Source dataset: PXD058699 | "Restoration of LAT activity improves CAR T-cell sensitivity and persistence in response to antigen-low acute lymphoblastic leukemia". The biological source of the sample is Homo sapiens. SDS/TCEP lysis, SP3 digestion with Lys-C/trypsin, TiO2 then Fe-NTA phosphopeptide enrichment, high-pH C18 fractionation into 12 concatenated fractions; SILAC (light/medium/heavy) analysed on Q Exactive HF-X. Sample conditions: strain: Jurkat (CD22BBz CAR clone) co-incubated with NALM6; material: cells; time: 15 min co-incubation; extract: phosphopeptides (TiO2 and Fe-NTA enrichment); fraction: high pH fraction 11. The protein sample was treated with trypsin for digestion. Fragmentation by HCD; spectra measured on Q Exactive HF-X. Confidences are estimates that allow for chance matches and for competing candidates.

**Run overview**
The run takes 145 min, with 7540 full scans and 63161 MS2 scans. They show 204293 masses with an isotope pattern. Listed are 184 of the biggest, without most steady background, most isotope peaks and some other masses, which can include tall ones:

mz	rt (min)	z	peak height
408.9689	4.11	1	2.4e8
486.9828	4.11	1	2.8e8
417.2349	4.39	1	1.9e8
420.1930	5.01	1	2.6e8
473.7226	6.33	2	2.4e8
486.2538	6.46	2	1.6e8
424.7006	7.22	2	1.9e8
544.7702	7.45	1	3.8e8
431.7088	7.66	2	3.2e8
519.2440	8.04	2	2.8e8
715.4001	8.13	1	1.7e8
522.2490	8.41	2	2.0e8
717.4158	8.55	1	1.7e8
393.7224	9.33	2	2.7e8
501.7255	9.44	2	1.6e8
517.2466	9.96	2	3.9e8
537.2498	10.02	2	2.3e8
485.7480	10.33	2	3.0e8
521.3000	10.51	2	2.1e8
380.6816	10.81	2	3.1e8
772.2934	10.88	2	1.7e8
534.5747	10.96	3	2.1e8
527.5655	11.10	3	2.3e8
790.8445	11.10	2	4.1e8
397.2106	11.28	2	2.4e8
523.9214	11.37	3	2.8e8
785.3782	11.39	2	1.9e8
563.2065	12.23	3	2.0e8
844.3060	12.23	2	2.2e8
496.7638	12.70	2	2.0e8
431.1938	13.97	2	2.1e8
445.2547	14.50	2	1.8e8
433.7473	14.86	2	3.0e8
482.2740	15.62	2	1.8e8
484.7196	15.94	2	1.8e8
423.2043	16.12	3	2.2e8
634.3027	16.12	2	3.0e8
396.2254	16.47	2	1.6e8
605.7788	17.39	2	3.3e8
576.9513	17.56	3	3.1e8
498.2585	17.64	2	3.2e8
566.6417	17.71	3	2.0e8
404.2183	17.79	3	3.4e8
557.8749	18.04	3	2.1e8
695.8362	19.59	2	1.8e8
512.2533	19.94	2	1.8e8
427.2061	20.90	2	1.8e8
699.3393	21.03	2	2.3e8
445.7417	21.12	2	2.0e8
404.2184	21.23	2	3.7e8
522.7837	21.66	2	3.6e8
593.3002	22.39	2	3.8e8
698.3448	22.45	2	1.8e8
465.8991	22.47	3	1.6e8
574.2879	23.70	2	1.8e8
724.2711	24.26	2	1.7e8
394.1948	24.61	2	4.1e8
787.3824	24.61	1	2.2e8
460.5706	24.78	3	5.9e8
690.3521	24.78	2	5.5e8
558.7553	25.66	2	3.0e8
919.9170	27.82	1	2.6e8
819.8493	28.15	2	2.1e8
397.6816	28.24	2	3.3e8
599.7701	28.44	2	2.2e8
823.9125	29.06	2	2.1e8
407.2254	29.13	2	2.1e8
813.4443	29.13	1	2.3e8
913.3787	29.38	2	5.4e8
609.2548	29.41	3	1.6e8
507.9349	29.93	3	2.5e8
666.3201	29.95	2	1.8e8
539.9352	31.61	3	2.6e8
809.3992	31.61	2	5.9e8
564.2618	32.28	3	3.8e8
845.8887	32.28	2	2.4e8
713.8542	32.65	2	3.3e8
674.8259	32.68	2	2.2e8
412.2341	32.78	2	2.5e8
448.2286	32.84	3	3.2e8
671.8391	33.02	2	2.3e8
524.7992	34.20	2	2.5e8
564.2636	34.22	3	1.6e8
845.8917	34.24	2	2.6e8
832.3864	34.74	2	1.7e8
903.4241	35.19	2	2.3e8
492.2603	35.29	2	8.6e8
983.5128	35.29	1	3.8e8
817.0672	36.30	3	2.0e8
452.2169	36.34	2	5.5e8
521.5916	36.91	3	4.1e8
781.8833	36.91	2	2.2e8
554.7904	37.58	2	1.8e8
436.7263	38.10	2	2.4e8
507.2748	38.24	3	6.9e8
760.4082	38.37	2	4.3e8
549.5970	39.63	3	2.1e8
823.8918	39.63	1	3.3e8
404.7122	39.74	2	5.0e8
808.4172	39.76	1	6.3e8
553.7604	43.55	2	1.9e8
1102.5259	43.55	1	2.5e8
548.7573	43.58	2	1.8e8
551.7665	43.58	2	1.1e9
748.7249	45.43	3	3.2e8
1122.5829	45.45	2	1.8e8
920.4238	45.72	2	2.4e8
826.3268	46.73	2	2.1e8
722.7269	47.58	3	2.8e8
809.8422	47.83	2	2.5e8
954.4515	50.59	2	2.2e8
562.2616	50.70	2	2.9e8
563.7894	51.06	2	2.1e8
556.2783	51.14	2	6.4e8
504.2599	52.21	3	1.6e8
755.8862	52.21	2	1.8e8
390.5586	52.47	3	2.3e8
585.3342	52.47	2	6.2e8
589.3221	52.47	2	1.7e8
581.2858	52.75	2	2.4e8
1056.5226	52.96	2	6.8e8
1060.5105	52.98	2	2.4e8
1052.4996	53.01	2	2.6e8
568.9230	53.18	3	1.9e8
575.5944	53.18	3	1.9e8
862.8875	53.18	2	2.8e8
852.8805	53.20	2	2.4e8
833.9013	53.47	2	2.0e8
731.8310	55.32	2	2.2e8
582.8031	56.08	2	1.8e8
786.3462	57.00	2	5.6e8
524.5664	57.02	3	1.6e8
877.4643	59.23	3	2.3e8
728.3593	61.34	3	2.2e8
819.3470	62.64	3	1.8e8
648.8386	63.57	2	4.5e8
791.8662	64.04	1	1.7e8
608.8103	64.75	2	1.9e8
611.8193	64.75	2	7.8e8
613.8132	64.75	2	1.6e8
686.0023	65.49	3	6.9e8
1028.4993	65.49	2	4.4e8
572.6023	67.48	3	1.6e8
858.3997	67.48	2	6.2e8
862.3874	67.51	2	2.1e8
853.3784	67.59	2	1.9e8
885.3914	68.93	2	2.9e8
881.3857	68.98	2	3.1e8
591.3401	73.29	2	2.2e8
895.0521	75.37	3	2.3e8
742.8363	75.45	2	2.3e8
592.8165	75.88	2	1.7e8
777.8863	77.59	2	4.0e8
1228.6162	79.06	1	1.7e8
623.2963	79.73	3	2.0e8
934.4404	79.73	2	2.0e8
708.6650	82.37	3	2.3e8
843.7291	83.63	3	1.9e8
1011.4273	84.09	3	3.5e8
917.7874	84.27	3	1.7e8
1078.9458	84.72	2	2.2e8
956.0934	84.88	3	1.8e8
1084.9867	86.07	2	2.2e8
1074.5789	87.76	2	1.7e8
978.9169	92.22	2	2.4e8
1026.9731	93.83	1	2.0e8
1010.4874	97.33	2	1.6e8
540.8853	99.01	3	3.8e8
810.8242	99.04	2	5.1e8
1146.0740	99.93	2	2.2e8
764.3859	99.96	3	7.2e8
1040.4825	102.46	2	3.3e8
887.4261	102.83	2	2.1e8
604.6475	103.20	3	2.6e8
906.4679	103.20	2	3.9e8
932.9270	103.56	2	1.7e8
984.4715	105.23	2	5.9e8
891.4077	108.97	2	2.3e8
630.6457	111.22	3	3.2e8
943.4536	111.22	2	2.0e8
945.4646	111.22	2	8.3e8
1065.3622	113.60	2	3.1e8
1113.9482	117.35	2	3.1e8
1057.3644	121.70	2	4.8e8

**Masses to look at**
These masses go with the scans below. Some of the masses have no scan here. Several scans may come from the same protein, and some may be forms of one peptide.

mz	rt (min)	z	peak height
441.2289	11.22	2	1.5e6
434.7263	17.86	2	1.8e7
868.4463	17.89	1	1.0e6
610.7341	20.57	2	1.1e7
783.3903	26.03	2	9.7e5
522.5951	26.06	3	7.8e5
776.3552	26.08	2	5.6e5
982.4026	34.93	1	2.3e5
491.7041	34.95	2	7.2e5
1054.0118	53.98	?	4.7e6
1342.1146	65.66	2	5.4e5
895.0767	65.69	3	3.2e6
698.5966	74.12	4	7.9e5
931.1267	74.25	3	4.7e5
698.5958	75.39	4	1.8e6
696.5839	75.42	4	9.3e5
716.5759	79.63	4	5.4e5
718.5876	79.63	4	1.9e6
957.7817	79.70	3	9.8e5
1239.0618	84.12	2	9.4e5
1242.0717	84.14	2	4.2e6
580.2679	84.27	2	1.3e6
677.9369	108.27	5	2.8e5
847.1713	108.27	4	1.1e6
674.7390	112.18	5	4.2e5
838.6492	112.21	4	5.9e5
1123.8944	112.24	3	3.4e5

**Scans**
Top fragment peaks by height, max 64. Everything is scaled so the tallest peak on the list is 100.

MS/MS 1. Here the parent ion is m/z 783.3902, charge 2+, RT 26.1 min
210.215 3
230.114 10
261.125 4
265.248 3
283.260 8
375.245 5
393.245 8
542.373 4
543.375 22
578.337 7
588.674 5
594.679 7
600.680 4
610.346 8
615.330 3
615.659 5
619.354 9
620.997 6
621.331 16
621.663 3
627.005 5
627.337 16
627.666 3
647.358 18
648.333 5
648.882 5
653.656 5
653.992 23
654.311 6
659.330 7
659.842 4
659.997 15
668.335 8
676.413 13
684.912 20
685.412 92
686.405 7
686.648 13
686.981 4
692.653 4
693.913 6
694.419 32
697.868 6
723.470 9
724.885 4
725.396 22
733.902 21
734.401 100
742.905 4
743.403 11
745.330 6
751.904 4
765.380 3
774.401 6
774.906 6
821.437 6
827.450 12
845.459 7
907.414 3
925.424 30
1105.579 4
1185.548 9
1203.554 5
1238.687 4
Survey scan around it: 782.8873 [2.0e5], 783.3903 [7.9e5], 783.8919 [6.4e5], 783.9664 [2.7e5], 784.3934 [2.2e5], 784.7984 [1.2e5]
Best hit: TQSVR[+6.0201]S[+79.9663]PT[+79.9663]PYK[+4.0251]K[+4.0251]
Conf.: probable
Labelled peaks:
- y2, 283.26
- y4, 543.38
- y6, 821.44
- b2, 230.11
- b5, 578.34
- b6, 745.33
- y2-H2O, 265.25
- y6-H3PO4, 723.47
- y10-H3PO4, 1238.69
- y10-H2O^2+, 659.84
- b6-H3PO4, 647.36
- b8-H3PO4, 925.42
- b10-H3PO4, 1185.55
- b11-H3PO4^2+, 659.33
- parent-H3PO4^2+, 734.40
- int(PYK[+4.0251]), 393.25

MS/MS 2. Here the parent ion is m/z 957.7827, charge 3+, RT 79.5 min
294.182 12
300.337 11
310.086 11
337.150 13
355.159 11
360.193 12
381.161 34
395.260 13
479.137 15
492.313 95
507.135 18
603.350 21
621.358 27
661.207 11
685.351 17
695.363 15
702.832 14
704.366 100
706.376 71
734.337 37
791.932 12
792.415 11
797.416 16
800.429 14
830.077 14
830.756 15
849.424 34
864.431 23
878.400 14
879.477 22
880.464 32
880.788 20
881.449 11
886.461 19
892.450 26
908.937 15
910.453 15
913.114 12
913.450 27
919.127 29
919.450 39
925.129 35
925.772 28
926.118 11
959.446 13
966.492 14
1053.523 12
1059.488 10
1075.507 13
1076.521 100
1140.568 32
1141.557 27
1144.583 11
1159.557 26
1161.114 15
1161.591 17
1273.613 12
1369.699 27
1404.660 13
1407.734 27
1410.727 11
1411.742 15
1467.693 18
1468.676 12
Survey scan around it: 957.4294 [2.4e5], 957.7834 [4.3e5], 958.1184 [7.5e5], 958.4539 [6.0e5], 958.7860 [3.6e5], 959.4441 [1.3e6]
Best hit: S[+79.9663]PTSPSHLTHFK[+4.0251]PLT[+79.9663]PDQDEPPFK[+4.0251]
Conf.: possible
Other contenders: SPTS[+79.9663]PSHLTHFK[+4.0251]PLT[+79.9663]PDQDEPPFK[+4.0251] (possible)
Labelled peaks under the best match:
- y3, 395.26
- y4, 492.31
- y5, 621.36
- y7, 864.43
- y9, 1076.52
- y12, 1467.69
- y12^2+, 734.34
- y19^2+, 1161.59
- b12, 1404.66
- b12^2+, 702.83
- y5-H2O, 603.35
- y9-NH3, 1059.49
- y10-H3PO4, 1159.56
- y12-H3PO4, 1369.70
- y12-H3PO4^2+, 685.35
- y20-H3PO4^2+, 1161.11
- b4-H3PO4, 355.16
- b15-H3PO4^2+, 849.42
- parent-H3PO4^3+, 925.13

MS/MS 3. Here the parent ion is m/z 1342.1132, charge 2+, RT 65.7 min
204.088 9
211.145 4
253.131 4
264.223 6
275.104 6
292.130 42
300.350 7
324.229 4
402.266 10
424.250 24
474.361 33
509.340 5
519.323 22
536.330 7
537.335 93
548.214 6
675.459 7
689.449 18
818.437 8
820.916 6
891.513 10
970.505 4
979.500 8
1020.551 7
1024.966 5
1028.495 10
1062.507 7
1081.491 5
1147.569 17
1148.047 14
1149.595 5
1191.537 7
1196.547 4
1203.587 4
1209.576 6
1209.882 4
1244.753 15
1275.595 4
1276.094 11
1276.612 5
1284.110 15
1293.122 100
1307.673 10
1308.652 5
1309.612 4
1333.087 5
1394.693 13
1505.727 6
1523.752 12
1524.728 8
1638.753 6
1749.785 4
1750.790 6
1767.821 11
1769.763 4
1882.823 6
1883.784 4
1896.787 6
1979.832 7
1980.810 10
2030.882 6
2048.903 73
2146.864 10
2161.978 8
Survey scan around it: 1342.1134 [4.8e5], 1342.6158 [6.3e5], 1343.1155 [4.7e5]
Best hit: YQK[+4.0251]LPS[+79.9663]DEDESGTEESDNTPLLK[+4.0251]
Conf.: confident
Labelled peaks:
- y2, 264.22
- y4, 474.36
- y6, 689.45
- y8, 891.51
- y9, 1020.55
- y10, 1149.60
- y12, 1307.67
- y13, 1394.69
- y14, 1523.75
- y15, 1638.75
- y16, 1767.82
- y17, 1882.82
- y19, 2146.86
- y21^2+, 1196.55
- b2, 292.13
- b3, 424.25
- b4, 537.34
- y14-H2O, 1505.73
- y16-H2O, 1749.79
- y16-NH3, 1750.79
- y19-H3PO4, 2048.90
- y19-H3PO4^2+, 1024.97
- y20-H3PO4, 2161.98
- y20-H3PO4^2+, 1081.49
- y21-H3PO4^2+, 1147.57
- b2-NH3, 275.10
- b4-H2O, 519.32
- b7-H3PO4, 818.44
- b9-H3PO4, 1062.51
- b10-H3PO4, 1191.54
- b17-H3PO4, 1896.79
- a4, 509.34
- parent-H3PO4^2+, 1293.12
- parent-H2O^2+, 1333.09
- int(LP), 211.15
- int(PLL), 324.23

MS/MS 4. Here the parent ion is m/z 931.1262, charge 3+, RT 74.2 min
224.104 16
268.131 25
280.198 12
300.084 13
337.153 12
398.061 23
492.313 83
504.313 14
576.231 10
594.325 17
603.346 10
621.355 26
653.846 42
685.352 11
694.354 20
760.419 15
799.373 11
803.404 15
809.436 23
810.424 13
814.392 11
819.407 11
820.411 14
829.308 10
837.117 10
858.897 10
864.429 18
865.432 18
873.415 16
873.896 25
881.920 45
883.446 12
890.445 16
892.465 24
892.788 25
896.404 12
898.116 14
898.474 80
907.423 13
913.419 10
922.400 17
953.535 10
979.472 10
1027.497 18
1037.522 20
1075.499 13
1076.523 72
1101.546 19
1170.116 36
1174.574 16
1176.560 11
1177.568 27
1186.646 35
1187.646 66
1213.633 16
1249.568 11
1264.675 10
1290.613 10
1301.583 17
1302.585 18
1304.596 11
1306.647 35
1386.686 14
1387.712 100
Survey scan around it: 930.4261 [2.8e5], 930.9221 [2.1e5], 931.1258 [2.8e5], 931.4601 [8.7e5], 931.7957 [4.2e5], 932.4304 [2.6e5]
Best hit: S[+79.9663]PTSPSHLTHFK[+4.0251]PLTPDQDEPPFK[+4.0251]
Conf.: probable
Labelled peaks:
- y4, 492.31
- y5, 621.36
- y7, 864.43
- y8, 979.47
- y9, 1076.52
- y10, 1177.57
- y12, 1387.71
- y12^2+, 694.35
- y13^2+, 760.42
- y20^2+, 1170.12
- y21^2+, 1213.63
- y2-H2O, 280.20
- y5-H2O, 603.35
- y12-H2O^2+, 685.35
- b3-H3PO4, 268.13
- b9-H3PO4, 890.45
- b10-H3PO4, 1027.50
- b11-H3PO4, 1174.57
- b12-H3PO4^2+, 653.85
- b15-H3PO4^2+, 809.44
- b20-H3PO4^2+, 1101.55
- parent-H3PO4^3+, 898.47
- y7 iso1, 865.43

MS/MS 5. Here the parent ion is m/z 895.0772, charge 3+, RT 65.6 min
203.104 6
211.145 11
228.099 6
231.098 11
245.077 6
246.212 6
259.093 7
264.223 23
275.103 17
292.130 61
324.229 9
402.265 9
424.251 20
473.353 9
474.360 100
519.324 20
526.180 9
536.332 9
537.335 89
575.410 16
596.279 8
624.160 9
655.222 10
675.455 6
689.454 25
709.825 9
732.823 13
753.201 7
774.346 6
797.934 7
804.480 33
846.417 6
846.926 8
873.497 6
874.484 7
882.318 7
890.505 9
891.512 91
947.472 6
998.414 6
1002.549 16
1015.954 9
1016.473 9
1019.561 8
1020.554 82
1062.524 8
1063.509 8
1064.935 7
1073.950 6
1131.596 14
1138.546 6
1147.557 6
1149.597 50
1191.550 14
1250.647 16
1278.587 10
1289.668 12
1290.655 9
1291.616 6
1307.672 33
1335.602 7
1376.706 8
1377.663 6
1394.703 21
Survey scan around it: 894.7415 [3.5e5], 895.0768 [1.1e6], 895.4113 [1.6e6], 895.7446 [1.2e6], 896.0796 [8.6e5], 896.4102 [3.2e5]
The same neutral mass as scan 3, at another charge and at about the same time. Recurring here: scan 3's y2, y4, y6, y8, y9, y10, y12 and y13.
Best hit: YQK[+4.0251]LPS[+79.9663]DEDESGTEESDNTPLLK[+4.0251]
Conf.: confident
Labelled peaks:
- y2, 264.22
- y4, 474.36
- y5, 575.41
- y6, 689.45
- y7, 804.48
- y8, 891.51
- y9, 1020.55
- y10, 1149.60
- y11, 1250.65
- y12, 1307.67
- y13, 1394.70
- y19^2+, 1073.95
- b2, 292.13
- b3, 424.25
- b4, 537.34
- y2-H2O, 246.21
- y8-H2O, 873.50
- y8-NH3, 874.48
- y9-H2O, 1002.55
- y10-H2O, 1131.60
- y12-H2O, 1289.67
- y13-NH3, 1377.66
- y21-H3PO4^2+, 1147.56
- b2-NH3, 275.10
- b4-H2O, 519.32
- b10-H3PO4, 1191.55
- b10-H3PO4^2+, 596.28
- b11-H3PO4, 1278.59
- b12-H3PO4, 1335.60
- int(TE-CO), 203.10
- int(LP), 211.15
- int(TE), 231.10
- int(DE), 245.08
- int(EE), 259.09
- int(PLL), 324.23
- int(PS[+79.9663]DED), 624.16
- int(PS[+79.9663]DEDE), 753.20

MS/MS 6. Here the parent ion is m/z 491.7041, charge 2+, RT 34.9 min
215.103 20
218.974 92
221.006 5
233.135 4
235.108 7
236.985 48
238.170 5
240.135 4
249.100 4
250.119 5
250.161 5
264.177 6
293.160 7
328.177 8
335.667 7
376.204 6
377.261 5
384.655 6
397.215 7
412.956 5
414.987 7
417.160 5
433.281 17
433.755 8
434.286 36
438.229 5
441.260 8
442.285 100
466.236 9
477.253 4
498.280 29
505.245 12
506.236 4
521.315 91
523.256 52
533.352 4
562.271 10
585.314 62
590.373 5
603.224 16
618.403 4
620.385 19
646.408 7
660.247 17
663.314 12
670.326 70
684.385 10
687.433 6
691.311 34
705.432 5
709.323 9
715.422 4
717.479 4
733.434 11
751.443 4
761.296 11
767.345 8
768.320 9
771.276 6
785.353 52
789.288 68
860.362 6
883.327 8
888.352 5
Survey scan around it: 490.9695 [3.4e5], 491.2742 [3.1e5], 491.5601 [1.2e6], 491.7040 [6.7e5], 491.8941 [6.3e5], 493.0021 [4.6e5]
Best hit: VDFGS[+79.9663]SER[+6.0201]
Conf.: probable
Other contenders: VDFGSS[+79.9663]ER[+6.0201] (unlikely)
Labelled peaks under the best match:
- y3, 397.22
- y6^2+, 384.66
- y7, 883.33
- b2, 215.10
- y2-NH3, 293.16
- y4-H3PO4, 466.24
- y5-H3PO4, 523.26
- y5-H2O, 603.22
- y6-H3PO4, 670.33
- y6-H3PO4^2+, 335.67
- y7-H3PO4, 785.35

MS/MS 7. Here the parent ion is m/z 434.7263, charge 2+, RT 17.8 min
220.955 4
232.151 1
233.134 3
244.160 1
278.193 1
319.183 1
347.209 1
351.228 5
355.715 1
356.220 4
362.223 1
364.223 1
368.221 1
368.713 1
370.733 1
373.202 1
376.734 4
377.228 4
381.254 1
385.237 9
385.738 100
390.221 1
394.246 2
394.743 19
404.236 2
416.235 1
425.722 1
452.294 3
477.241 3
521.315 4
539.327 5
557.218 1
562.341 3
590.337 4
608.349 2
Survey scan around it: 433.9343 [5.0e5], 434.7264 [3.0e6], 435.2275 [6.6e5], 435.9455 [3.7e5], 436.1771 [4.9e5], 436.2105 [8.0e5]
Best hit: S[+79.9663]R[+6.0201]SASLR[+6.0201]
Conf.: probable
Labelled peaks:
- y3, 381.25
- y4, 452.29
- y5, 539.33
- y6^2+, 351.23
- y3-NH3, 364.22
- y5-H2O, 521.32
- b2-H3PO4, 232.15
- b3-H3PO4, 319.18
- b4-H3PO4, 390.22
- b5-H2O, 557.22
- b6-H3PO4, 590.34
- parent-H3PO4^2+, 385.74
- parent-H2O^2+, 425.72

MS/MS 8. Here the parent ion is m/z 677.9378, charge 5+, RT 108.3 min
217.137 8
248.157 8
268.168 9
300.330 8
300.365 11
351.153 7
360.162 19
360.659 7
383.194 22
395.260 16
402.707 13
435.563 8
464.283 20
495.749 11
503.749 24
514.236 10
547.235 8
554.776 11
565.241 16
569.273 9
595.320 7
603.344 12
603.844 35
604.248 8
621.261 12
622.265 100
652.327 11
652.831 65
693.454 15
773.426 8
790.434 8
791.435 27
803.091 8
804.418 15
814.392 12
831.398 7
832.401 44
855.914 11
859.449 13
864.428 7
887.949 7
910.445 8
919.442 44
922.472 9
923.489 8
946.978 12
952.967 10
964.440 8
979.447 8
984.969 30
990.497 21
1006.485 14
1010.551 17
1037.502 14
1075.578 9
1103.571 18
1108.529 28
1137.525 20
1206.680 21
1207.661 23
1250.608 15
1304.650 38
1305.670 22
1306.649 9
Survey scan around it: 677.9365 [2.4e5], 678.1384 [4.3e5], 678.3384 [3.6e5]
Best hit: K[+4.0251]DSDDGPIM[+15.9949]WVR[+6.0201]PGEQMIPVADMPK[+4.0251]S[+79.9663]PFK[+4.0251]
Conf.: probable
Labelled peaks:
- y3, 395.26
- y6, 791.44
- y7, 922.47
- y8, 1037.50
- y9, 1108.53
- y9^2+, 554.78
- y11, 1304.65
- y11^2+, 652.83
- y11^3+, 435.56
- y20^3+, 803.09
- b2, 248.16
- b5, 565.24
- b6, 622.27
- b7^2+, 360.16
- b8, 832.40
- b9, 979.45
- b16^2+, 919.44
- b17^2+, 984.97
- y4-H3PO4, 464.28
- y6-H3PO4, 693.45
- y6-H2O, 773.43
- y9-H3PO4, 1010.55
- y11-H3PO4, 1206.68
- y11-H3PO4^2+, 603.84
- b5-H2O, 547.24
- b6-H2O, 604.25
- b7-H2O^2+, 351.15
- b8-H2O, 814.39
- b16-H2O^2+, 910.45
- int(GPI), 268.17
- int(DGPI), 383.19
- int(PVADM), 514.24

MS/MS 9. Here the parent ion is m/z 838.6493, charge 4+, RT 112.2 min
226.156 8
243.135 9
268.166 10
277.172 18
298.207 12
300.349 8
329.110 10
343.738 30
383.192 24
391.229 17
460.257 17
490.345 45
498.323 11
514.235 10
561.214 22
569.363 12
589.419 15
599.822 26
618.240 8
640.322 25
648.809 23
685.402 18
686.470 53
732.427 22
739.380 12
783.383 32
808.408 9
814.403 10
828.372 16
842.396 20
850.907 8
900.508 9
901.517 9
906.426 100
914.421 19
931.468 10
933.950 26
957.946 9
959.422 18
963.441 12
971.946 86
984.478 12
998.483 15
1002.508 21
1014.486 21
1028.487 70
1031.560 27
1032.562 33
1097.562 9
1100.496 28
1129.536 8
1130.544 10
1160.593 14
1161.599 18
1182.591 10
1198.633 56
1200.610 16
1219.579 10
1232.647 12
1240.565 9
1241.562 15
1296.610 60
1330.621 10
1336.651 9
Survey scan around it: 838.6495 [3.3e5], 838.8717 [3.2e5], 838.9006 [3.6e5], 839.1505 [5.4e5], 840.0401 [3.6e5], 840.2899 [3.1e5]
Best hit: KDSDDGPIMWVRPGEQMIPVADMPKS[+79.9663]PFK
Conf.: confident
Labelled peaks:
- y6, 783.38
- y7, 914.42
- y9, 1100.50
- y11, 1296.61
- y11^2+, 648.81
- b5, 561.21
- b6, 618.24
- b8, 828.37
- b9, 959.42
- b15^2+, 842.40
- b16^2+, 906.43
- b17^2+, 971.95
- b18^2+, 1028.49
- b22^2+, 1219.58
- y4-H3PO4, 460.26
- y6-H3PO4, 685.40
- y6-H2O^2+, 383.19
- y8-H3PO4, 931.47
- y9-H3PO4, 1002.51
- y11-H3PO4, 1198.63
- y11-H3PO4^2+, 599.82
- b17-NH3^2+, 963.44
- int(PK), 226.16
- int(GPI), 268.17
- int(PVADM), 514.24

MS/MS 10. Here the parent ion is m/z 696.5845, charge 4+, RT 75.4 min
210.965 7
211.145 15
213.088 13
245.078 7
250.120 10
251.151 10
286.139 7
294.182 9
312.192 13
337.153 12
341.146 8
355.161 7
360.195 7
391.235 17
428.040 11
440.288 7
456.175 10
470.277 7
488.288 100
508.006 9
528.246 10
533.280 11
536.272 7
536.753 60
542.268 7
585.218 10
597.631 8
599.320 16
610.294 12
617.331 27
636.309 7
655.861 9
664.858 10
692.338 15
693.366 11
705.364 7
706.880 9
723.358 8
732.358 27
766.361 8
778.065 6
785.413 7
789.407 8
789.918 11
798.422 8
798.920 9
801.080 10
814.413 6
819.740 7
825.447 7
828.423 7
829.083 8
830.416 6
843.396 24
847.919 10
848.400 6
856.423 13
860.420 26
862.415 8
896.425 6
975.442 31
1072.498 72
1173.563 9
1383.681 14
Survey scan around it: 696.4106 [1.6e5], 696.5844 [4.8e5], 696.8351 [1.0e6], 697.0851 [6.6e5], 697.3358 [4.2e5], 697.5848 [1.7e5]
Best hit: SPTS[+79.9663]PSHLTHFKPLTPDQDEPPFK
Conf.: likely
Other contenders: S[+79.9663]PTSPSHLTHFKPLTPDQDEPPFK (unlikely); SPTSPS[+79.9663]HLTHFKPLTPDQDEPPFK (unlikely); SPTSPSHLT[+79.9663]HFKPLTPDQDEPPFK (unlikely)
Labelled peaks under the best match:
- y2, 294.18
- y3, 391.24
- y4, 488.29
- y5, 617.33
- y6, 732.36
- y7, 860.42
- y8, 975.44
- y9, 1072.50
- y9^2+, 536.75
- y12, 1383.68
- y12^2+, 692.34
- b3, 286.14
- b15^2+, 856.42
- y4-H2O, 470.28
- y5-H2O, 599.32
- y7-NH3, 843.40
- b4-H3PO4, 355.16
- b16-NH3^2+, 896.43
- int(PL), 211.15
- int(PD), 213.09
- int(DE), 245.08
- int(HL), 251.15
- int(PLT), 312.19
- int(PDQ), 341.15
- int(KPLT), 440.29
- int(PDQD), 456.18
- int(PDQDE), 585.22

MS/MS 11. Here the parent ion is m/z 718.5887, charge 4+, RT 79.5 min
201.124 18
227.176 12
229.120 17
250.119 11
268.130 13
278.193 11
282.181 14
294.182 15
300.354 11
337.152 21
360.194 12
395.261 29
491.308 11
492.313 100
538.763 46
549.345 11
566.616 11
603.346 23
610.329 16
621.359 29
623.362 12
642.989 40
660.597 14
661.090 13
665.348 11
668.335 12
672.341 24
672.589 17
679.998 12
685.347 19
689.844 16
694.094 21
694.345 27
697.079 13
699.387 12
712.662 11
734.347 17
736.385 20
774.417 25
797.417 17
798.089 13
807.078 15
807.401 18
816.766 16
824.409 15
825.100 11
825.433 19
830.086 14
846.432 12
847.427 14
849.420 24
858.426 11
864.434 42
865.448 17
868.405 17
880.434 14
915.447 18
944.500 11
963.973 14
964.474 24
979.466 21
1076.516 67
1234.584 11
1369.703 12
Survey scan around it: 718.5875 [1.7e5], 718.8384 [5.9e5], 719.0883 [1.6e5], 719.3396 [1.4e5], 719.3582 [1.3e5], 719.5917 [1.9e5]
Best hit: S[+79.9663]PTSPSHLTHFK[+4.0251]PLT[+79.9663]PDQDEPPFK[+4.0251]
Conf.: unlikely
Other contenders: SPTS[+79.9663]PSHLTHFK[+4.0251]PLT[+79.9663]PDQDEPPFK[+4.0251] (unlikely); S[+79.9663]PTS[+79.9663]PSHLTHFK[+4.0251]PLTPDQDEPPFK[+4.0251] (unlikely); SPTSPSHLT[+79.9663]HFK[+4.0251]PLT[+79.9663]PDQDEPPFK[+4.0251] (unlikely)
Labelled peaks under the best match:
- y3, 395.26
- y4, 492.31
- y5, 621.36
- y6, 736.39
- y7, 864.43
- y8, 979.47
- y9, 1076.52
- y9^2+, 538.76
- y12^2+, 734.35
- y20^3+, 807.08
- b18^3+, 712.66
- y5-H2O, 603.35
- y7-H2O, 846.43
- y7-NH3, 847.43
- y12-H3PO4, 1369.70
- y12-H3PO4^2+, 685.35
- b3-H3PO4, 268.13
- b15-H3PO4^2+, 849.42
- parent-H3PO4^4+, 694.09
- parent-H3PO4^4+ iso1, 694.35

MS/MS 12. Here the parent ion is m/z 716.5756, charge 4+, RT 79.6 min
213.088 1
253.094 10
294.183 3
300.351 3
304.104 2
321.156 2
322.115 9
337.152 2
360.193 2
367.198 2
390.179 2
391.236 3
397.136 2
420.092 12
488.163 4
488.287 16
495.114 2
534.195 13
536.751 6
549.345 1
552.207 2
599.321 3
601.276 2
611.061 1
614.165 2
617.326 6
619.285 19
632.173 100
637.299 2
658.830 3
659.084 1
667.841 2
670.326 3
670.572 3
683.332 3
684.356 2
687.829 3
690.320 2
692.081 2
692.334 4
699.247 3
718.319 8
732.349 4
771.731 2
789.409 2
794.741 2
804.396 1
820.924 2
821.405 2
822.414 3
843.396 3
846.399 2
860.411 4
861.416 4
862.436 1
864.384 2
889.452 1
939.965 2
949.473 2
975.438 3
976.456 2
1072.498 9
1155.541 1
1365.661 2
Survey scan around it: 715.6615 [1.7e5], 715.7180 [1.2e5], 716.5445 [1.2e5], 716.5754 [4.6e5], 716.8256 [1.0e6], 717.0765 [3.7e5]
Best hit: S[+79.9663]PTSPSHLTHFKPLT[+79.9663]PDQDEPPFK
Conf.: possible
Other contenders: SPTS[+79.9663]PSHLTHFKPLT[+79.9663]PDQDEPPFK (unlikely); SPTSPS[+79.9663]HLTHFKPLT[+79.9663]PDQDEPPFK (unlikely)
Labelled peaks under the best match:
- y2, 294.18
- y3, 391.24
- y4, 488.29
- y5, 617.33
- y6, 732.35
- y7, 860.41
- y8, 975.44
- y9, 1072.50
- y9^2+, 536.75
- y20^3+, 804.40
- y5-H2O, 599.32
- y7-NH3, 843.40
- y10-H3PO4, 1155.54
- y12-H3PO4, 1365.66
- y12-H3PO4^2+, 683.33
- y14-H3PO4^2+, 820.92
- y15-H3PO4^2+, 889.45
- y16-H3PO4^2+, 939.97
- parent-H3PO4^4+, 692.08
- int(DQDE), 488.16
- parent-H3PO4^4+ iso1, 692.33
- y7 iso1, 861.42

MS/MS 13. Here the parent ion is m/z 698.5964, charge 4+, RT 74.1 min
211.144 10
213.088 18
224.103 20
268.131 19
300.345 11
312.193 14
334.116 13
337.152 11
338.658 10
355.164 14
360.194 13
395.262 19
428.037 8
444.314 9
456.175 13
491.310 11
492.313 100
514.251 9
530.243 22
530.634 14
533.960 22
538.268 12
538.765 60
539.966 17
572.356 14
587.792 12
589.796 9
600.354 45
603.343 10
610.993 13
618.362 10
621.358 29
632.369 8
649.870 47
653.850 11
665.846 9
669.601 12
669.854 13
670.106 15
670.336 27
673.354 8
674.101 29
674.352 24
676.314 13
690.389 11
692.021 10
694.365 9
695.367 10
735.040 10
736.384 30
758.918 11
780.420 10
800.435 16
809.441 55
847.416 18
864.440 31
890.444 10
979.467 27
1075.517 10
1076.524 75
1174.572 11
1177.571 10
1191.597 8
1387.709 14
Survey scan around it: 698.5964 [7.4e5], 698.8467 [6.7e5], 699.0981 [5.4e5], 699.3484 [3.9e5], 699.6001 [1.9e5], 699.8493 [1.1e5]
The same neutral mass as scan 4, at another charge and at about the same time. Recurring here: scan 4's y4, y5, y7, y8, y9, y10, y12 and y12^2+.
Best hit: S[+79.9663]PTSPSHLTHFK[+4.0251]PLTPDQDEPPFK[+4.0251]
Conf.: likely
Other contenders: SPTS[+79.9663]PSHLTHFK[+4.0251]PLTPDQDEPPFK[+4.0251] (unlikely)
Labelled peaks under the best match:
- y3, 395.26
- y4, 492.31
- y5, 621.36
- y6, 736.38
- y7, 864.44
- y8, 979.47
- y9, 1076.52
- y9^2+, 538.77
- y10, 1177.57
- y12, 1387.71
- y12^2+, 694.37
- y20^3+, 780.42
- y5-H2O, 603.34
- y7-NH3, 847.42
- b3-H3PO4, 268.13
- b4-H3PO4, 355.16
- b7-H3PO4, 676.31
- b7-H3PO4^2+, 338.66
- b9-H3PO4, 890.44
- b10-H3PO4^2+, 514.25
- b11-H3PO4, 1174.57
- b11-H3PO4^2+, 587.79
- b12-H3PO4^2+, 653.85
- b14-H3PO4^2+, 758.92
- b15-H3PO4^2+, 809.44
- parent-H3PO4^4+, 674.10
- int(PL), 211.14
- int(PD), 213.09
- int(PLT), 312.19
- int(K[+4.0251]PLT), 444.31
- int(PDQD), 456.18
- parent-H3PO4^4+ iso1, 674.35

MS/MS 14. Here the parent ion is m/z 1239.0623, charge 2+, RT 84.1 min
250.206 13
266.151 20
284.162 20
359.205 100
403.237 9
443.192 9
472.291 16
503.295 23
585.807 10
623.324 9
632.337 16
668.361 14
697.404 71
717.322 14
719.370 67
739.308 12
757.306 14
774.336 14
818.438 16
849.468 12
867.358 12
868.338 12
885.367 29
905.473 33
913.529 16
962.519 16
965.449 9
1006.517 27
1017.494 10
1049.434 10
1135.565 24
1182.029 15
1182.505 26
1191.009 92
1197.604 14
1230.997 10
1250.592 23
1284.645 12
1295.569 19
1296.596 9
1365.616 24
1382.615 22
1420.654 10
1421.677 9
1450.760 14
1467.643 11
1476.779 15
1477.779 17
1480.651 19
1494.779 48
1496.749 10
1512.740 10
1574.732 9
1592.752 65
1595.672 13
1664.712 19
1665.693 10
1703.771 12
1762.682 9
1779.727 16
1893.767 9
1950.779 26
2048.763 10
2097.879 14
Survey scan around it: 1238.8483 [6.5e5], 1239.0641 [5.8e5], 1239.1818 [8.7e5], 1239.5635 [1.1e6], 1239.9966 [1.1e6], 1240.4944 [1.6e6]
Best hit: AEGGQGEQQPLSGSWTS[+79.9663]PQLPSR
Conf.: likely
Other contenders: AEGGQGEQQPLSGSWT[+79.9663]SPQLPSR (unlikely)
Labelled peaks under the best match:
- y3, 359.21
- y4, 472.29
- y6, 697.40
- y8, 965.45
- y11, 1295.57
- y12, 1382.62
- y14, 1592.75
- b5, 443.19
- b8, 757.31
- b9, 885.37
- y11-H3PO4, 1197.60
- y12-H3PO4, 1284.65
- y14-H3PO4, 1494.78
- y14-H2O, 1574.73
- y15-NH3, 1703.77
- b8-H2O, 739.31
- b9-H2O, 867.36
- b9-NH3, 868.34
- b17-H2O, 1762.68

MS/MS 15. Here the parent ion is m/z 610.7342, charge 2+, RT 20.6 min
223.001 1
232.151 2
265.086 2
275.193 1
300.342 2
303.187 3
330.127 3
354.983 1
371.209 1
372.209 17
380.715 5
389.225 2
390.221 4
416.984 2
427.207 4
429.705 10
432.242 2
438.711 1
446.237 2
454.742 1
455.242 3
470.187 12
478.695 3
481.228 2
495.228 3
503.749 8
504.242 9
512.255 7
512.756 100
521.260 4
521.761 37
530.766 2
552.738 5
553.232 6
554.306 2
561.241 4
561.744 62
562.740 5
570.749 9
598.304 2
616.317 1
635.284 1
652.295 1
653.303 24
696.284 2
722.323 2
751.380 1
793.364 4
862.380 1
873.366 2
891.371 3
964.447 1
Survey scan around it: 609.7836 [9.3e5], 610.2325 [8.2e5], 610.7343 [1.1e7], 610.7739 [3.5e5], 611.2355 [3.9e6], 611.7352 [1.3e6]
Best hit: R[+6.0201]S[+79.9663]AS[+79.9663]PER[+6.0201]MD
Conf.: confident
Labelled peaks:
- y2, 265.09
- y3, 427.21
- y5, 653.30
- b2, 330.13
- b7^2+, 478.70
- y6-H3PO4, 722.32
- y7-H3PO4, 793.36
- b2-H3PO4, 232.15
- b3-H3PO4, 303.19
- b4-H3PO4, 470.19
- b6-H3PO4, 696.28
- b7-H3PO4^2+, 429.71
- b8-H3PO4^2+, 495.23
- parent-H3PO4^2+, 561.74
- int(PER[+6.0201]), 389.23

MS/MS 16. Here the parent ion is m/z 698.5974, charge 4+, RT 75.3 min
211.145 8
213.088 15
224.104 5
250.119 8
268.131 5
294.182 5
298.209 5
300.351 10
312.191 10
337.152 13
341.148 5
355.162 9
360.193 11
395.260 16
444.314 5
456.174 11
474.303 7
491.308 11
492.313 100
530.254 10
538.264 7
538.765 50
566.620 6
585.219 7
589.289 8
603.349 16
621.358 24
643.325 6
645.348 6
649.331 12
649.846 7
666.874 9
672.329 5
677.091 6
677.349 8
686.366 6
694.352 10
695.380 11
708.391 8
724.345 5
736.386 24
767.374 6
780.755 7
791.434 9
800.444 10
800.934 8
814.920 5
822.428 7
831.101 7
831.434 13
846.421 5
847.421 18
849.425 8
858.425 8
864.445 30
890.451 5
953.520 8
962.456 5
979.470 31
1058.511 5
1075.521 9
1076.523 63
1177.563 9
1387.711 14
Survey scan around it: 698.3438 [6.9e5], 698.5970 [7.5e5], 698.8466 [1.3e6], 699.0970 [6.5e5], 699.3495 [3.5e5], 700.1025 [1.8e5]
Same neutral mass as scan 4, at another charge. Recurring here: scan 4's y4, y5, y7, y8, y9, y10, y12 and y12^2+.
Best hit: S[+79.9663]PTSPSHLTHFK[+4.0251]PLTPDQDEPPFK[+4.0251]
Conf.: possible
Other contenders: SPTS[+79.9663]PSHLTHFK[+4.0251]PLTPDQDEPPFK[+4.0251] (unlikely); SPT[+79.9663]SPSHLTHFK[+4.0251]PLTPDQDEPPFK[+4.0251] (unlikely)
Labelled peaks under the best match:
- y2, 298.21
- y3, 395.26
- y4, 492.31
- y5, 621.36
- y6, 736.39
- y7, 864.45
- y8, 979.47
- y9, 1076.52
- y9^2+, 538.77
- y10, 1177.56
- y10^2+, 589.29
- y12, 1387.71
- y12^2+, 694.35
- b15^2+, 858.43
- b19^3+, 724.35
- y4-H2O, 474.30
- y5-H2O, 603.35
- y7-H2O, 846.42
- y7-NH3, 847.42
- y8-NH3, 962.46
- y9-H2O, 1058.51
- y9-NH3^2+, 530.25
- b3-H3PO4, 268.13
- b4-H3PO4, 355.16
- b9-H3PO4, 890.45
- b15-H2O^2+, 849.43
- int(PL), 211.15
- int(PD), 213.09
- int(PLT-H2O), 294.18
- int(PLT), 312.19
- int(PDQ), 341.15
- int(K[+4.0251]PLT), 444.31
- int(PDQD), 456.17
- int(PDQDE), 585.22

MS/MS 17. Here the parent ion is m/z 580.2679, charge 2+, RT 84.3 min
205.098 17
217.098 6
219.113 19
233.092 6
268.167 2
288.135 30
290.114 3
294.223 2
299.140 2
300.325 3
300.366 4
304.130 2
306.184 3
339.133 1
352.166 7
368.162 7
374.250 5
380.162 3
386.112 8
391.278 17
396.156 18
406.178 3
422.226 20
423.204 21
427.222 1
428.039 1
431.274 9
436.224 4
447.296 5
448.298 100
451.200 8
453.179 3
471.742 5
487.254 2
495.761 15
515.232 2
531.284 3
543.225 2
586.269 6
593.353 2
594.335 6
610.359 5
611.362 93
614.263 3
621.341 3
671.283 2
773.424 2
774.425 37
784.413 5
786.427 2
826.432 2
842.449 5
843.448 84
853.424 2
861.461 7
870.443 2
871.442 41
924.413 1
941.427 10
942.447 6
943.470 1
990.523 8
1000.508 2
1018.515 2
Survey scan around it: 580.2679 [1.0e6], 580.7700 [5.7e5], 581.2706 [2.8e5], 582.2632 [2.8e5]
Best hit: AFS[+79.9663]YYGPLR[+6.0201]
Conf.: confident
Labelled peaks:
- y2, 294.22
- y3, 391.28
- y4, 448.30
- y5, 611.36
- y5^2+, 306.18
- y6, 774.43
- y7, 941.43
- b2, 219.11
- b3, 386.11
- y3-NH3, 374.25
- y4-NH3, 431.27
- y5-NH3, 594.34
- y7-H3PO4, 843.45
- y7-H3PO4^2+, 422.23
- y8-H3PO4, 990.52
- y8-H3PO4^2+, 495.76
- b3-H3PO4, 288.14
- b4-H3PO4, 451.20
- b5-H3PO4, 614.26
- b6-H3PO4, 671.28
- parent-H3PO4^2+, 531.28
- int(GPL), 268.17

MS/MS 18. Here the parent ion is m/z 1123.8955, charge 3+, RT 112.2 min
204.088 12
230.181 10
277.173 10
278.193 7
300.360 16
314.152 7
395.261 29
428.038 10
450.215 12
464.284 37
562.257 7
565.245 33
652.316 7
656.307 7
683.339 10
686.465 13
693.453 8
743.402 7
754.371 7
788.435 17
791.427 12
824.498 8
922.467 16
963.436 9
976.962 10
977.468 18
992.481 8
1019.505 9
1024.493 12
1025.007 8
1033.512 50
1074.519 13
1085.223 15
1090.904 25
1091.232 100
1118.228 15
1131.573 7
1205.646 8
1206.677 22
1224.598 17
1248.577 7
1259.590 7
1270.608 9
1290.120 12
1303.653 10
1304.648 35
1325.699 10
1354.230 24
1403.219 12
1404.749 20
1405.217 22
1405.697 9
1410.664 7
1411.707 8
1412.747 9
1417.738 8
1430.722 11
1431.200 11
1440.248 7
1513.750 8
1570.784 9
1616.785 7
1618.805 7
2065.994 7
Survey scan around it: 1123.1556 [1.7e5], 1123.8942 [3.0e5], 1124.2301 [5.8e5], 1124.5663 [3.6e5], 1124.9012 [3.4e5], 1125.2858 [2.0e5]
Compared with scan 8, the neutral mass is about 15.99 Da lighter. Recurring here: that scan's b5, y3, y6, y7 and y11. Shifted by that mass, divided by the ion's charge: that scan's b17^2+ to 976.96.
Best hit: K[+4.0251]DSDDGPIMWVR[+6.0201]PGEQMIPVADMPK[+4.0251]S[+79.9663]PFK[+4.0251]
Conf.: probable
Labelled peaks:
- y3, 395.26
- y4, 562.26
- y6, 791.43
- y7, 922.47
- y11, 1304.65
- y12, 1417.74
- y24^2+, 1403.22
- b4, 450.22
- b5, 565.25
- b9, 963.44
- b11, 1248.58
- b13^2+, 754.37
- b17^2+, 976.96
- b18, 2065.99
- b18^2+, 1033.51
- b20^2+, 1131.57
- b22^2+, 1224.60
- b23^2+, 1290.12
- y4-H3PO4, 464.28
- y6-H3PO4, 693.45
- y7-H3PO4, 824.50
- y8-H2O, 1019.51
- y11-H3PO4, 1206.68
- y23-H3PO4^2+, 1325.70
- y24-H3PO4^2+, 1354.23
- b18-H2O^2+, 1024.49
- b18-NH3^2+, 1025.01
- parent-H3PO4^3+, 1091.23
- parent-NH3^3+, 1118.23
- int(PK[+4.0251]), 230.18
- int(PGEQMI), 656.31
- b17^2+ iso1, 977.47

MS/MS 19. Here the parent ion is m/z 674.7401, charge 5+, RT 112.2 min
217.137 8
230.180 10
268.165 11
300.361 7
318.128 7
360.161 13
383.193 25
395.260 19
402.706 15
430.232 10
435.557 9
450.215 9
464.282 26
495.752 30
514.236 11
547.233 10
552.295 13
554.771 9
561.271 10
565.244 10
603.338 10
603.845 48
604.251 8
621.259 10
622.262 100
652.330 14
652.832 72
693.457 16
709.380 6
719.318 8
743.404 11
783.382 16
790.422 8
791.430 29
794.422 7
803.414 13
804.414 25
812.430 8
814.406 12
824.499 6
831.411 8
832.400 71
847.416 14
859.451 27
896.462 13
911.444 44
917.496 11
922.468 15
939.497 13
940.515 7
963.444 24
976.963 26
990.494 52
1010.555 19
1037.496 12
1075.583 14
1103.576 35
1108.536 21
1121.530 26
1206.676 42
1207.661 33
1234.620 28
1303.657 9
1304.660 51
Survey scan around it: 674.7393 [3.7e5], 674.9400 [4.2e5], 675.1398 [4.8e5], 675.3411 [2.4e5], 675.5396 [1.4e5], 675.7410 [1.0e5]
The same neutral mass as scan 18, at another charge and at about the same time. Recurring here: that scan's b4, b5, b9, b17^2+, y3, y6, y7 and y11.
Best hit: K[+4.0251]DSDDGPIMWVR[+6.0201]PGEQMIPVADMPK[+4.0251]S[+79.9663]PFK[+4.0251]
Conf.: confident
Labelled peaks:
- y3, 395.26
- y6, 791.43
- y7, 922.47
- y8, 1037.50
- y9, 1108.54
- y9^2+, 554.77
- y11, 1304.66
- y11^2+, 652.83
- y11^3+, 435.56
- y12^2+, 709.38
- b4, 450.22
- b5, 565.24
- b6, 622.26
- b7, 719.32
- b7^2+, 360.16
- b8, 832.40
- b9, 963.44
- b15^2+, 847.42
- b16^2+, 911.44
- b17^2+, 976.96
- y4-H3PO4, 464.28
- y6-H3PO4, 693.46
- y7-H3PO4, 824.50
- y9-H3PO4, 1010.56
- y11-H3PO4, 1206.68
- y11-H3PO4^2+, 603.85
- b5-H2O, 547.23
- b6-H2O, 604.25
- int(PK[+4.0251]), 230.18
- int(GPI), 268.17
- int(MW), 318.13
- int(DGPI), 383.19
- int(PVADM), 514.24

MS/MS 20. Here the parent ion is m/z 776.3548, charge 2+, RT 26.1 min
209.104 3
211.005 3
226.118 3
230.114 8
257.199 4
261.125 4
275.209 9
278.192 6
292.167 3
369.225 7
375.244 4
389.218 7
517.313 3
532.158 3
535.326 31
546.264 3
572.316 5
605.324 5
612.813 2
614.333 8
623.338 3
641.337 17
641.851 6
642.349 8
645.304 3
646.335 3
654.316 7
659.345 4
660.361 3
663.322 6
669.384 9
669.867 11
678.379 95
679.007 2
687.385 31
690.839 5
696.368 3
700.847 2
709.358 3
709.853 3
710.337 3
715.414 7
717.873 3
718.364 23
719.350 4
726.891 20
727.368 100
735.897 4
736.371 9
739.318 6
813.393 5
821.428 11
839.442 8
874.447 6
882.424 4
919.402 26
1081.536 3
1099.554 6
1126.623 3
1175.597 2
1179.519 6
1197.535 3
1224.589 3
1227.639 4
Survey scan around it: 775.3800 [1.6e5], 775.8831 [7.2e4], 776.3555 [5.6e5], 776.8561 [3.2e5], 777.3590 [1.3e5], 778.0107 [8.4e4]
Best hit: TQSVRS[+79.9663]PT[+79.9663]PYKK
Conf.: probable
Other contenders: TQSRVS[+79.9663]PT[+79.9663]PYKK (unlikely)
Labelled peaks under the best match:
- y2, 275.21
- y4, 535.33
- y6, 813.39
- b2, 230.11
- b5, 572.32
- b6, 739.32
- y2-H2O, 257.20
- y4-H2O, 517.31
- y6-H3PO4, 715.41
- y10-H3PO4^2+, 612.81
- b6-H3PO4, 641.34
- b8-H3PO4, 919.40
- b10-H3PO4, 1179.52
- b11-H3PO4^2+, 654.32
- parent-H3PO4^2+, 727.37
- int(PYK), 389.22

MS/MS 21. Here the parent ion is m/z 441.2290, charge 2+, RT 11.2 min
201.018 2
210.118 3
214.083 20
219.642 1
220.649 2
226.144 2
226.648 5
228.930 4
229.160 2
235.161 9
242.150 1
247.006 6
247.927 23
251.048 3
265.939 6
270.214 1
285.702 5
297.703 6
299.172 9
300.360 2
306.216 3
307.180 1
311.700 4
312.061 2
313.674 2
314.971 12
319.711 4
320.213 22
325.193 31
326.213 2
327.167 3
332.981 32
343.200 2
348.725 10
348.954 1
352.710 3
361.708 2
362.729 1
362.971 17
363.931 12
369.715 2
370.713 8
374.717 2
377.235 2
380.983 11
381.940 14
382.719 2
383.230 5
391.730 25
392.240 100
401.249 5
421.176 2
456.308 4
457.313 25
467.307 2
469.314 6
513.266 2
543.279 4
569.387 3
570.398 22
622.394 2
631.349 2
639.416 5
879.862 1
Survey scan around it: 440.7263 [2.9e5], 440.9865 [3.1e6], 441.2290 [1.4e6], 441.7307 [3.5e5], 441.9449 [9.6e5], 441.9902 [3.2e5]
Best hit: unassigned

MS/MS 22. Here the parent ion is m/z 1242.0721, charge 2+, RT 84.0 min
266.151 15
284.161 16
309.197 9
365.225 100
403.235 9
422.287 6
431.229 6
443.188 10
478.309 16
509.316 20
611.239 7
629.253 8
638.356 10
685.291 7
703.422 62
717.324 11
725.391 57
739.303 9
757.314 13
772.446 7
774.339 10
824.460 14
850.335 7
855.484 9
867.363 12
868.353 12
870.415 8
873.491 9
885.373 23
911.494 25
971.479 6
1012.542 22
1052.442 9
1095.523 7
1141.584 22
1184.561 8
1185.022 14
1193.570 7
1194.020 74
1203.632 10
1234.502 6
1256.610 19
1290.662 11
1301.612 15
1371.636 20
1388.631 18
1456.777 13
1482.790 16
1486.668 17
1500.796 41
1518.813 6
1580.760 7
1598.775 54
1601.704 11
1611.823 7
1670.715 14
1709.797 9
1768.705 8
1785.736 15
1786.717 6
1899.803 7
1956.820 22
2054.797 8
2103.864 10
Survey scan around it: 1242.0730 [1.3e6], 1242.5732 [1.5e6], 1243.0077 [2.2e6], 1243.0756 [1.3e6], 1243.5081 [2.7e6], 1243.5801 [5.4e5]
Best hit: AEGGQGEQQPLSGSWTS[+79.9663]PQLPSR[+6.0201]
Conf.: confident
Labelled peaks:
- y3, 365.23
- y4, 478.31
- y6, 703.42
- y7, 870.42
- y8, 971.48
- y11, 1301.61
- y12, 1388.63
- y14, 1598.78
- b5, 443.19
- b7, 629.25
- b8, 757.31
- b9, 885.37
- b11, 1095.52
- y7-H3PO4, 772.45
- y8-H3PO4, 873.49
- y11-H3PO4, 1203.63
- y12-H3PO4, 1290.66
- y14-H3PO4, 1500.80
- y14-H2O, 1580.76
- y15-NH3, 1709.80
- b7-H2O, 611.24
- b8-H2O, 739.30
- b9-H2O, 867.36
- b9-NH3, 868.35

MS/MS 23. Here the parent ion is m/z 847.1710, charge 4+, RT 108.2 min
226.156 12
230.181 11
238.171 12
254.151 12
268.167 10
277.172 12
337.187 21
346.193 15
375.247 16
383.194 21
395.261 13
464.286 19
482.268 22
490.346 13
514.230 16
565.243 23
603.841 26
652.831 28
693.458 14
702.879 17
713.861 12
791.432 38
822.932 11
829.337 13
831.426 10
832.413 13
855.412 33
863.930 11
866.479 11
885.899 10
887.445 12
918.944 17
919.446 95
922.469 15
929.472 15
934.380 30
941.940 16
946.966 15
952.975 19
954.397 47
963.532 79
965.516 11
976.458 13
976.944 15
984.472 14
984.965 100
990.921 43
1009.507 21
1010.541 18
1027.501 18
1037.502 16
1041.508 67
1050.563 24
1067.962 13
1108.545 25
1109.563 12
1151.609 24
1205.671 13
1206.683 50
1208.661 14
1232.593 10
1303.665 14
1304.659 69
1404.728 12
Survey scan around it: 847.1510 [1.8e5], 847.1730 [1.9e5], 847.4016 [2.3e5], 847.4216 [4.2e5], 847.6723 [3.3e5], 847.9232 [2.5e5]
Same neutral mass as scan 8, at another charge and at about the same time. Recurring here: that scan's b17^2+, y3, y6, y7, y8, y9, y11 and y11^2+.
Best hit: K[+4.0251]DSDDGPIM[+15.9949]WVR[+6.0201]PGEQMIPVADMPK[+4.0251]S[+79.9663]PFK[+4.0251]
Conf.: probable
Labelled peaks:
- y3, 395.26
- y6, 791.43
- y7, 922.47
- y8, 1037.50
- y9, 1108.55
- y11, 1304.66
- y11^2+, 652.83
- b5, 565.24
- b12^2+, 713.86
- b15^2+, 855.41
- b16^2+, 919.45
- b17^2+, 984.97
- b18^2+, 1041.51
- b22^2+, 1232.59
- y4-H3PO4, 464.29
- y6-H3PO4, 693.46
- y11-H3PO4, 1206.68
- y11-H3PO4^2+, 603.84
- b17-NH3^2+, 976.46
- int(PK[+4.0251]), 230.18
- int(GPI), 268.17
- int(DGPI), 383.19

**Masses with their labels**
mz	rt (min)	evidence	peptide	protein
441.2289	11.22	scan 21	not assigned	-
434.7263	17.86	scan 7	S[+79.9663]R[+6.0201]SASLR[+6.0201]	SRSF7
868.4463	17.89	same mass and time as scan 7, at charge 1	S[+79.9663]R[+6.0201]SASLR[+6.0201]	SRSF7
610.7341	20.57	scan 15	R[+6.0201]S[+79.9663]AS[+79.9663]PER[+6.0201]MD	SRSF7
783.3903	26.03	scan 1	TQSVR[+6.0201]S[+79.9663]PT[+79.9663]PYK[+4.0251]K[+4.0251]	PIKFYVE
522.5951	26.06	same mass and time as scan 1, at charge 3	TQSVR[+6.0201]S[+79.9663]PT[+79.9663]PYK[+4.0251]K[+4.0251]	PIKFYVE
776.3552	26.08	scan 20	TQSVRS[+79.9663]PT[+79.9663]PYKK	PIKFYVE
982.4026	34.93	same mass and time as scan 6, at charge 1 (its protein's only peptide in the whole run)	VDFGS[+79.9663]SER[+6.0201] (site uncertain)	ARHGAP27 (rests on one peptide)
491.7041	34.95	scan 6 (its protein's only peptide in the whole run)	VDFGS[+79.9663]SER[+6.0201] (site uncertain)	ARHGAP27 (rests on one peptide)
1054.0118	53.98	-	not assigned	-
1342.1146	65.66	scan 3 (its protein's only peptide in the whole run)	YQK[+4.0251]LPS[+79.9663]DEDESGTEESDNTPLLK[+4.0251]	KIDINS220 (rests on one peptide)
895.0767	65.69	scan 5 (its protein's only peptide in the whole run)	YQK[+4.0251]LPS[+79.9663]DEDESGTEESDNTPLLK[+4.0251]	KIDINS220 (rests on one peptide)
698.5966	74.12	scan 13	S[+79.9663]PTSPSHLTHFK[+4.0251]PLTPDQDEPPFK[+4.0251] (site uncertain)	PIKFYVE
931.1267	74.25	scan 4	S[+79.9663]PTSPSHLTHFK[+4.0251]PLTPDQDEPPFK[+4.0251]	PIKFYVE
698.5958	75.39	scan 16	S[+79.9663]PTSPSHLTHFK[+4.0251]PLTPDQDEPPFK[+4.0251] (site uncertain)	PIKFYVE
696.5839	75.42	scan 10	SPTS[+79.9663]PSHLTHFKPLTPDQDEPPFK (site uncertain)	PIKFYVE
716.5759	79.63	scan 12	S[+79.9663]PTSPSHLTHFKPLT[+79.9663]PDQDEPPFK (site uncertain)	PIKFYVE
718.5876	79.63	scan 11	S[+79.9663]PTSPSHLTHFK[+4.0251]PLT[+79.9663]PDQDEPPFK[+4.0251] (only a guess)	PIKFYVE, if the peptide is right
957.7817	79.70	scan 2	S[+79.9663]PTSPSHLTHFK[+4.0251]PLT[+79.9663]PDQDEPPFK[+4.0251] (site uncertain)	PIKFYVE
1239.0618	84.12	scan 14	AEGGQGEQQPLSGSWTS[+79.9663]PQLPSR (site uncertain)	PIKFYVE
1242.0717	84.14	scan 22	AEGGQGEQQPLSGSWTS[+79.9663]PQLPSR[+6.0201]	PIKFYVE
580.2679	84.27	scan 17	AFS[+79.9663]YYGPLR[+6.0201]	SRSF7
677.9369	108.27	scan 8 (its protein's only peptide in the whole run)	K[+4.0251]DSDDGPIM[+15.9949]WVR[+6.0201]PGEQMIPVADMPK[+4.0251]S[+79.9663]PFK[+4.0251]	RSBN1L (rests on one peptide)
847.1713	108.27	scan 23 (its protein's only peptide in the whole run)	K[+4.0251]DSDDGPIM[+15.9949]WVR[+6.0201]PGEQMIPVADMPK[+4.0251]S[+79.9663]PFK[+4.0251]	RSBN1L (rests on one peptide)
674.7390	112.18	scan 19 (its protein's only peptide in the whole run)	K[+4.0251]DSDDGPIMWVR[+6.0201]PGEQMIPVADMPK[+4.0251]S[+79.9663]PFK[+4.0251]	RSBN1L (rests on one peptide)
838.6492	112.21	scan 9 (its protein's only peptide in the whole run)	KDSDDGPIMWVRPGEQMIPVADMPKS[+79.9663]PFK	RSBN1L (rests on one peptide)
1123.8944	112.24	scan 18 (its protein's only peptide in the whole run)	K[+4.0251]DSDDGPIMWVR[+6.0201]PGEQMIPVADMPK[+4.0251]S[+79.9663]PFK[+4.0251]	RSBN1L (rests on one peptide)

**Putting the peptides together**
- Scans 1, 2, 4, 10, 12, 13, 14, 16, 20 and 22: 3 peptides of 1-phosphatidylinositol 3-phosphate 5-kinase (PIKFYVE, Q9Y2I7). These scans cover residues 20-43 and 60-94 of its 2098 residues. Scan 11 may belong here too.
- Scans 7, 15 and 17: 3 peptides of Serine/arginine-rich splicing factor 7 (SRSF7, Q16629). These scans cover residues 30-38, 171-177 and 230-238 of its 238 residues.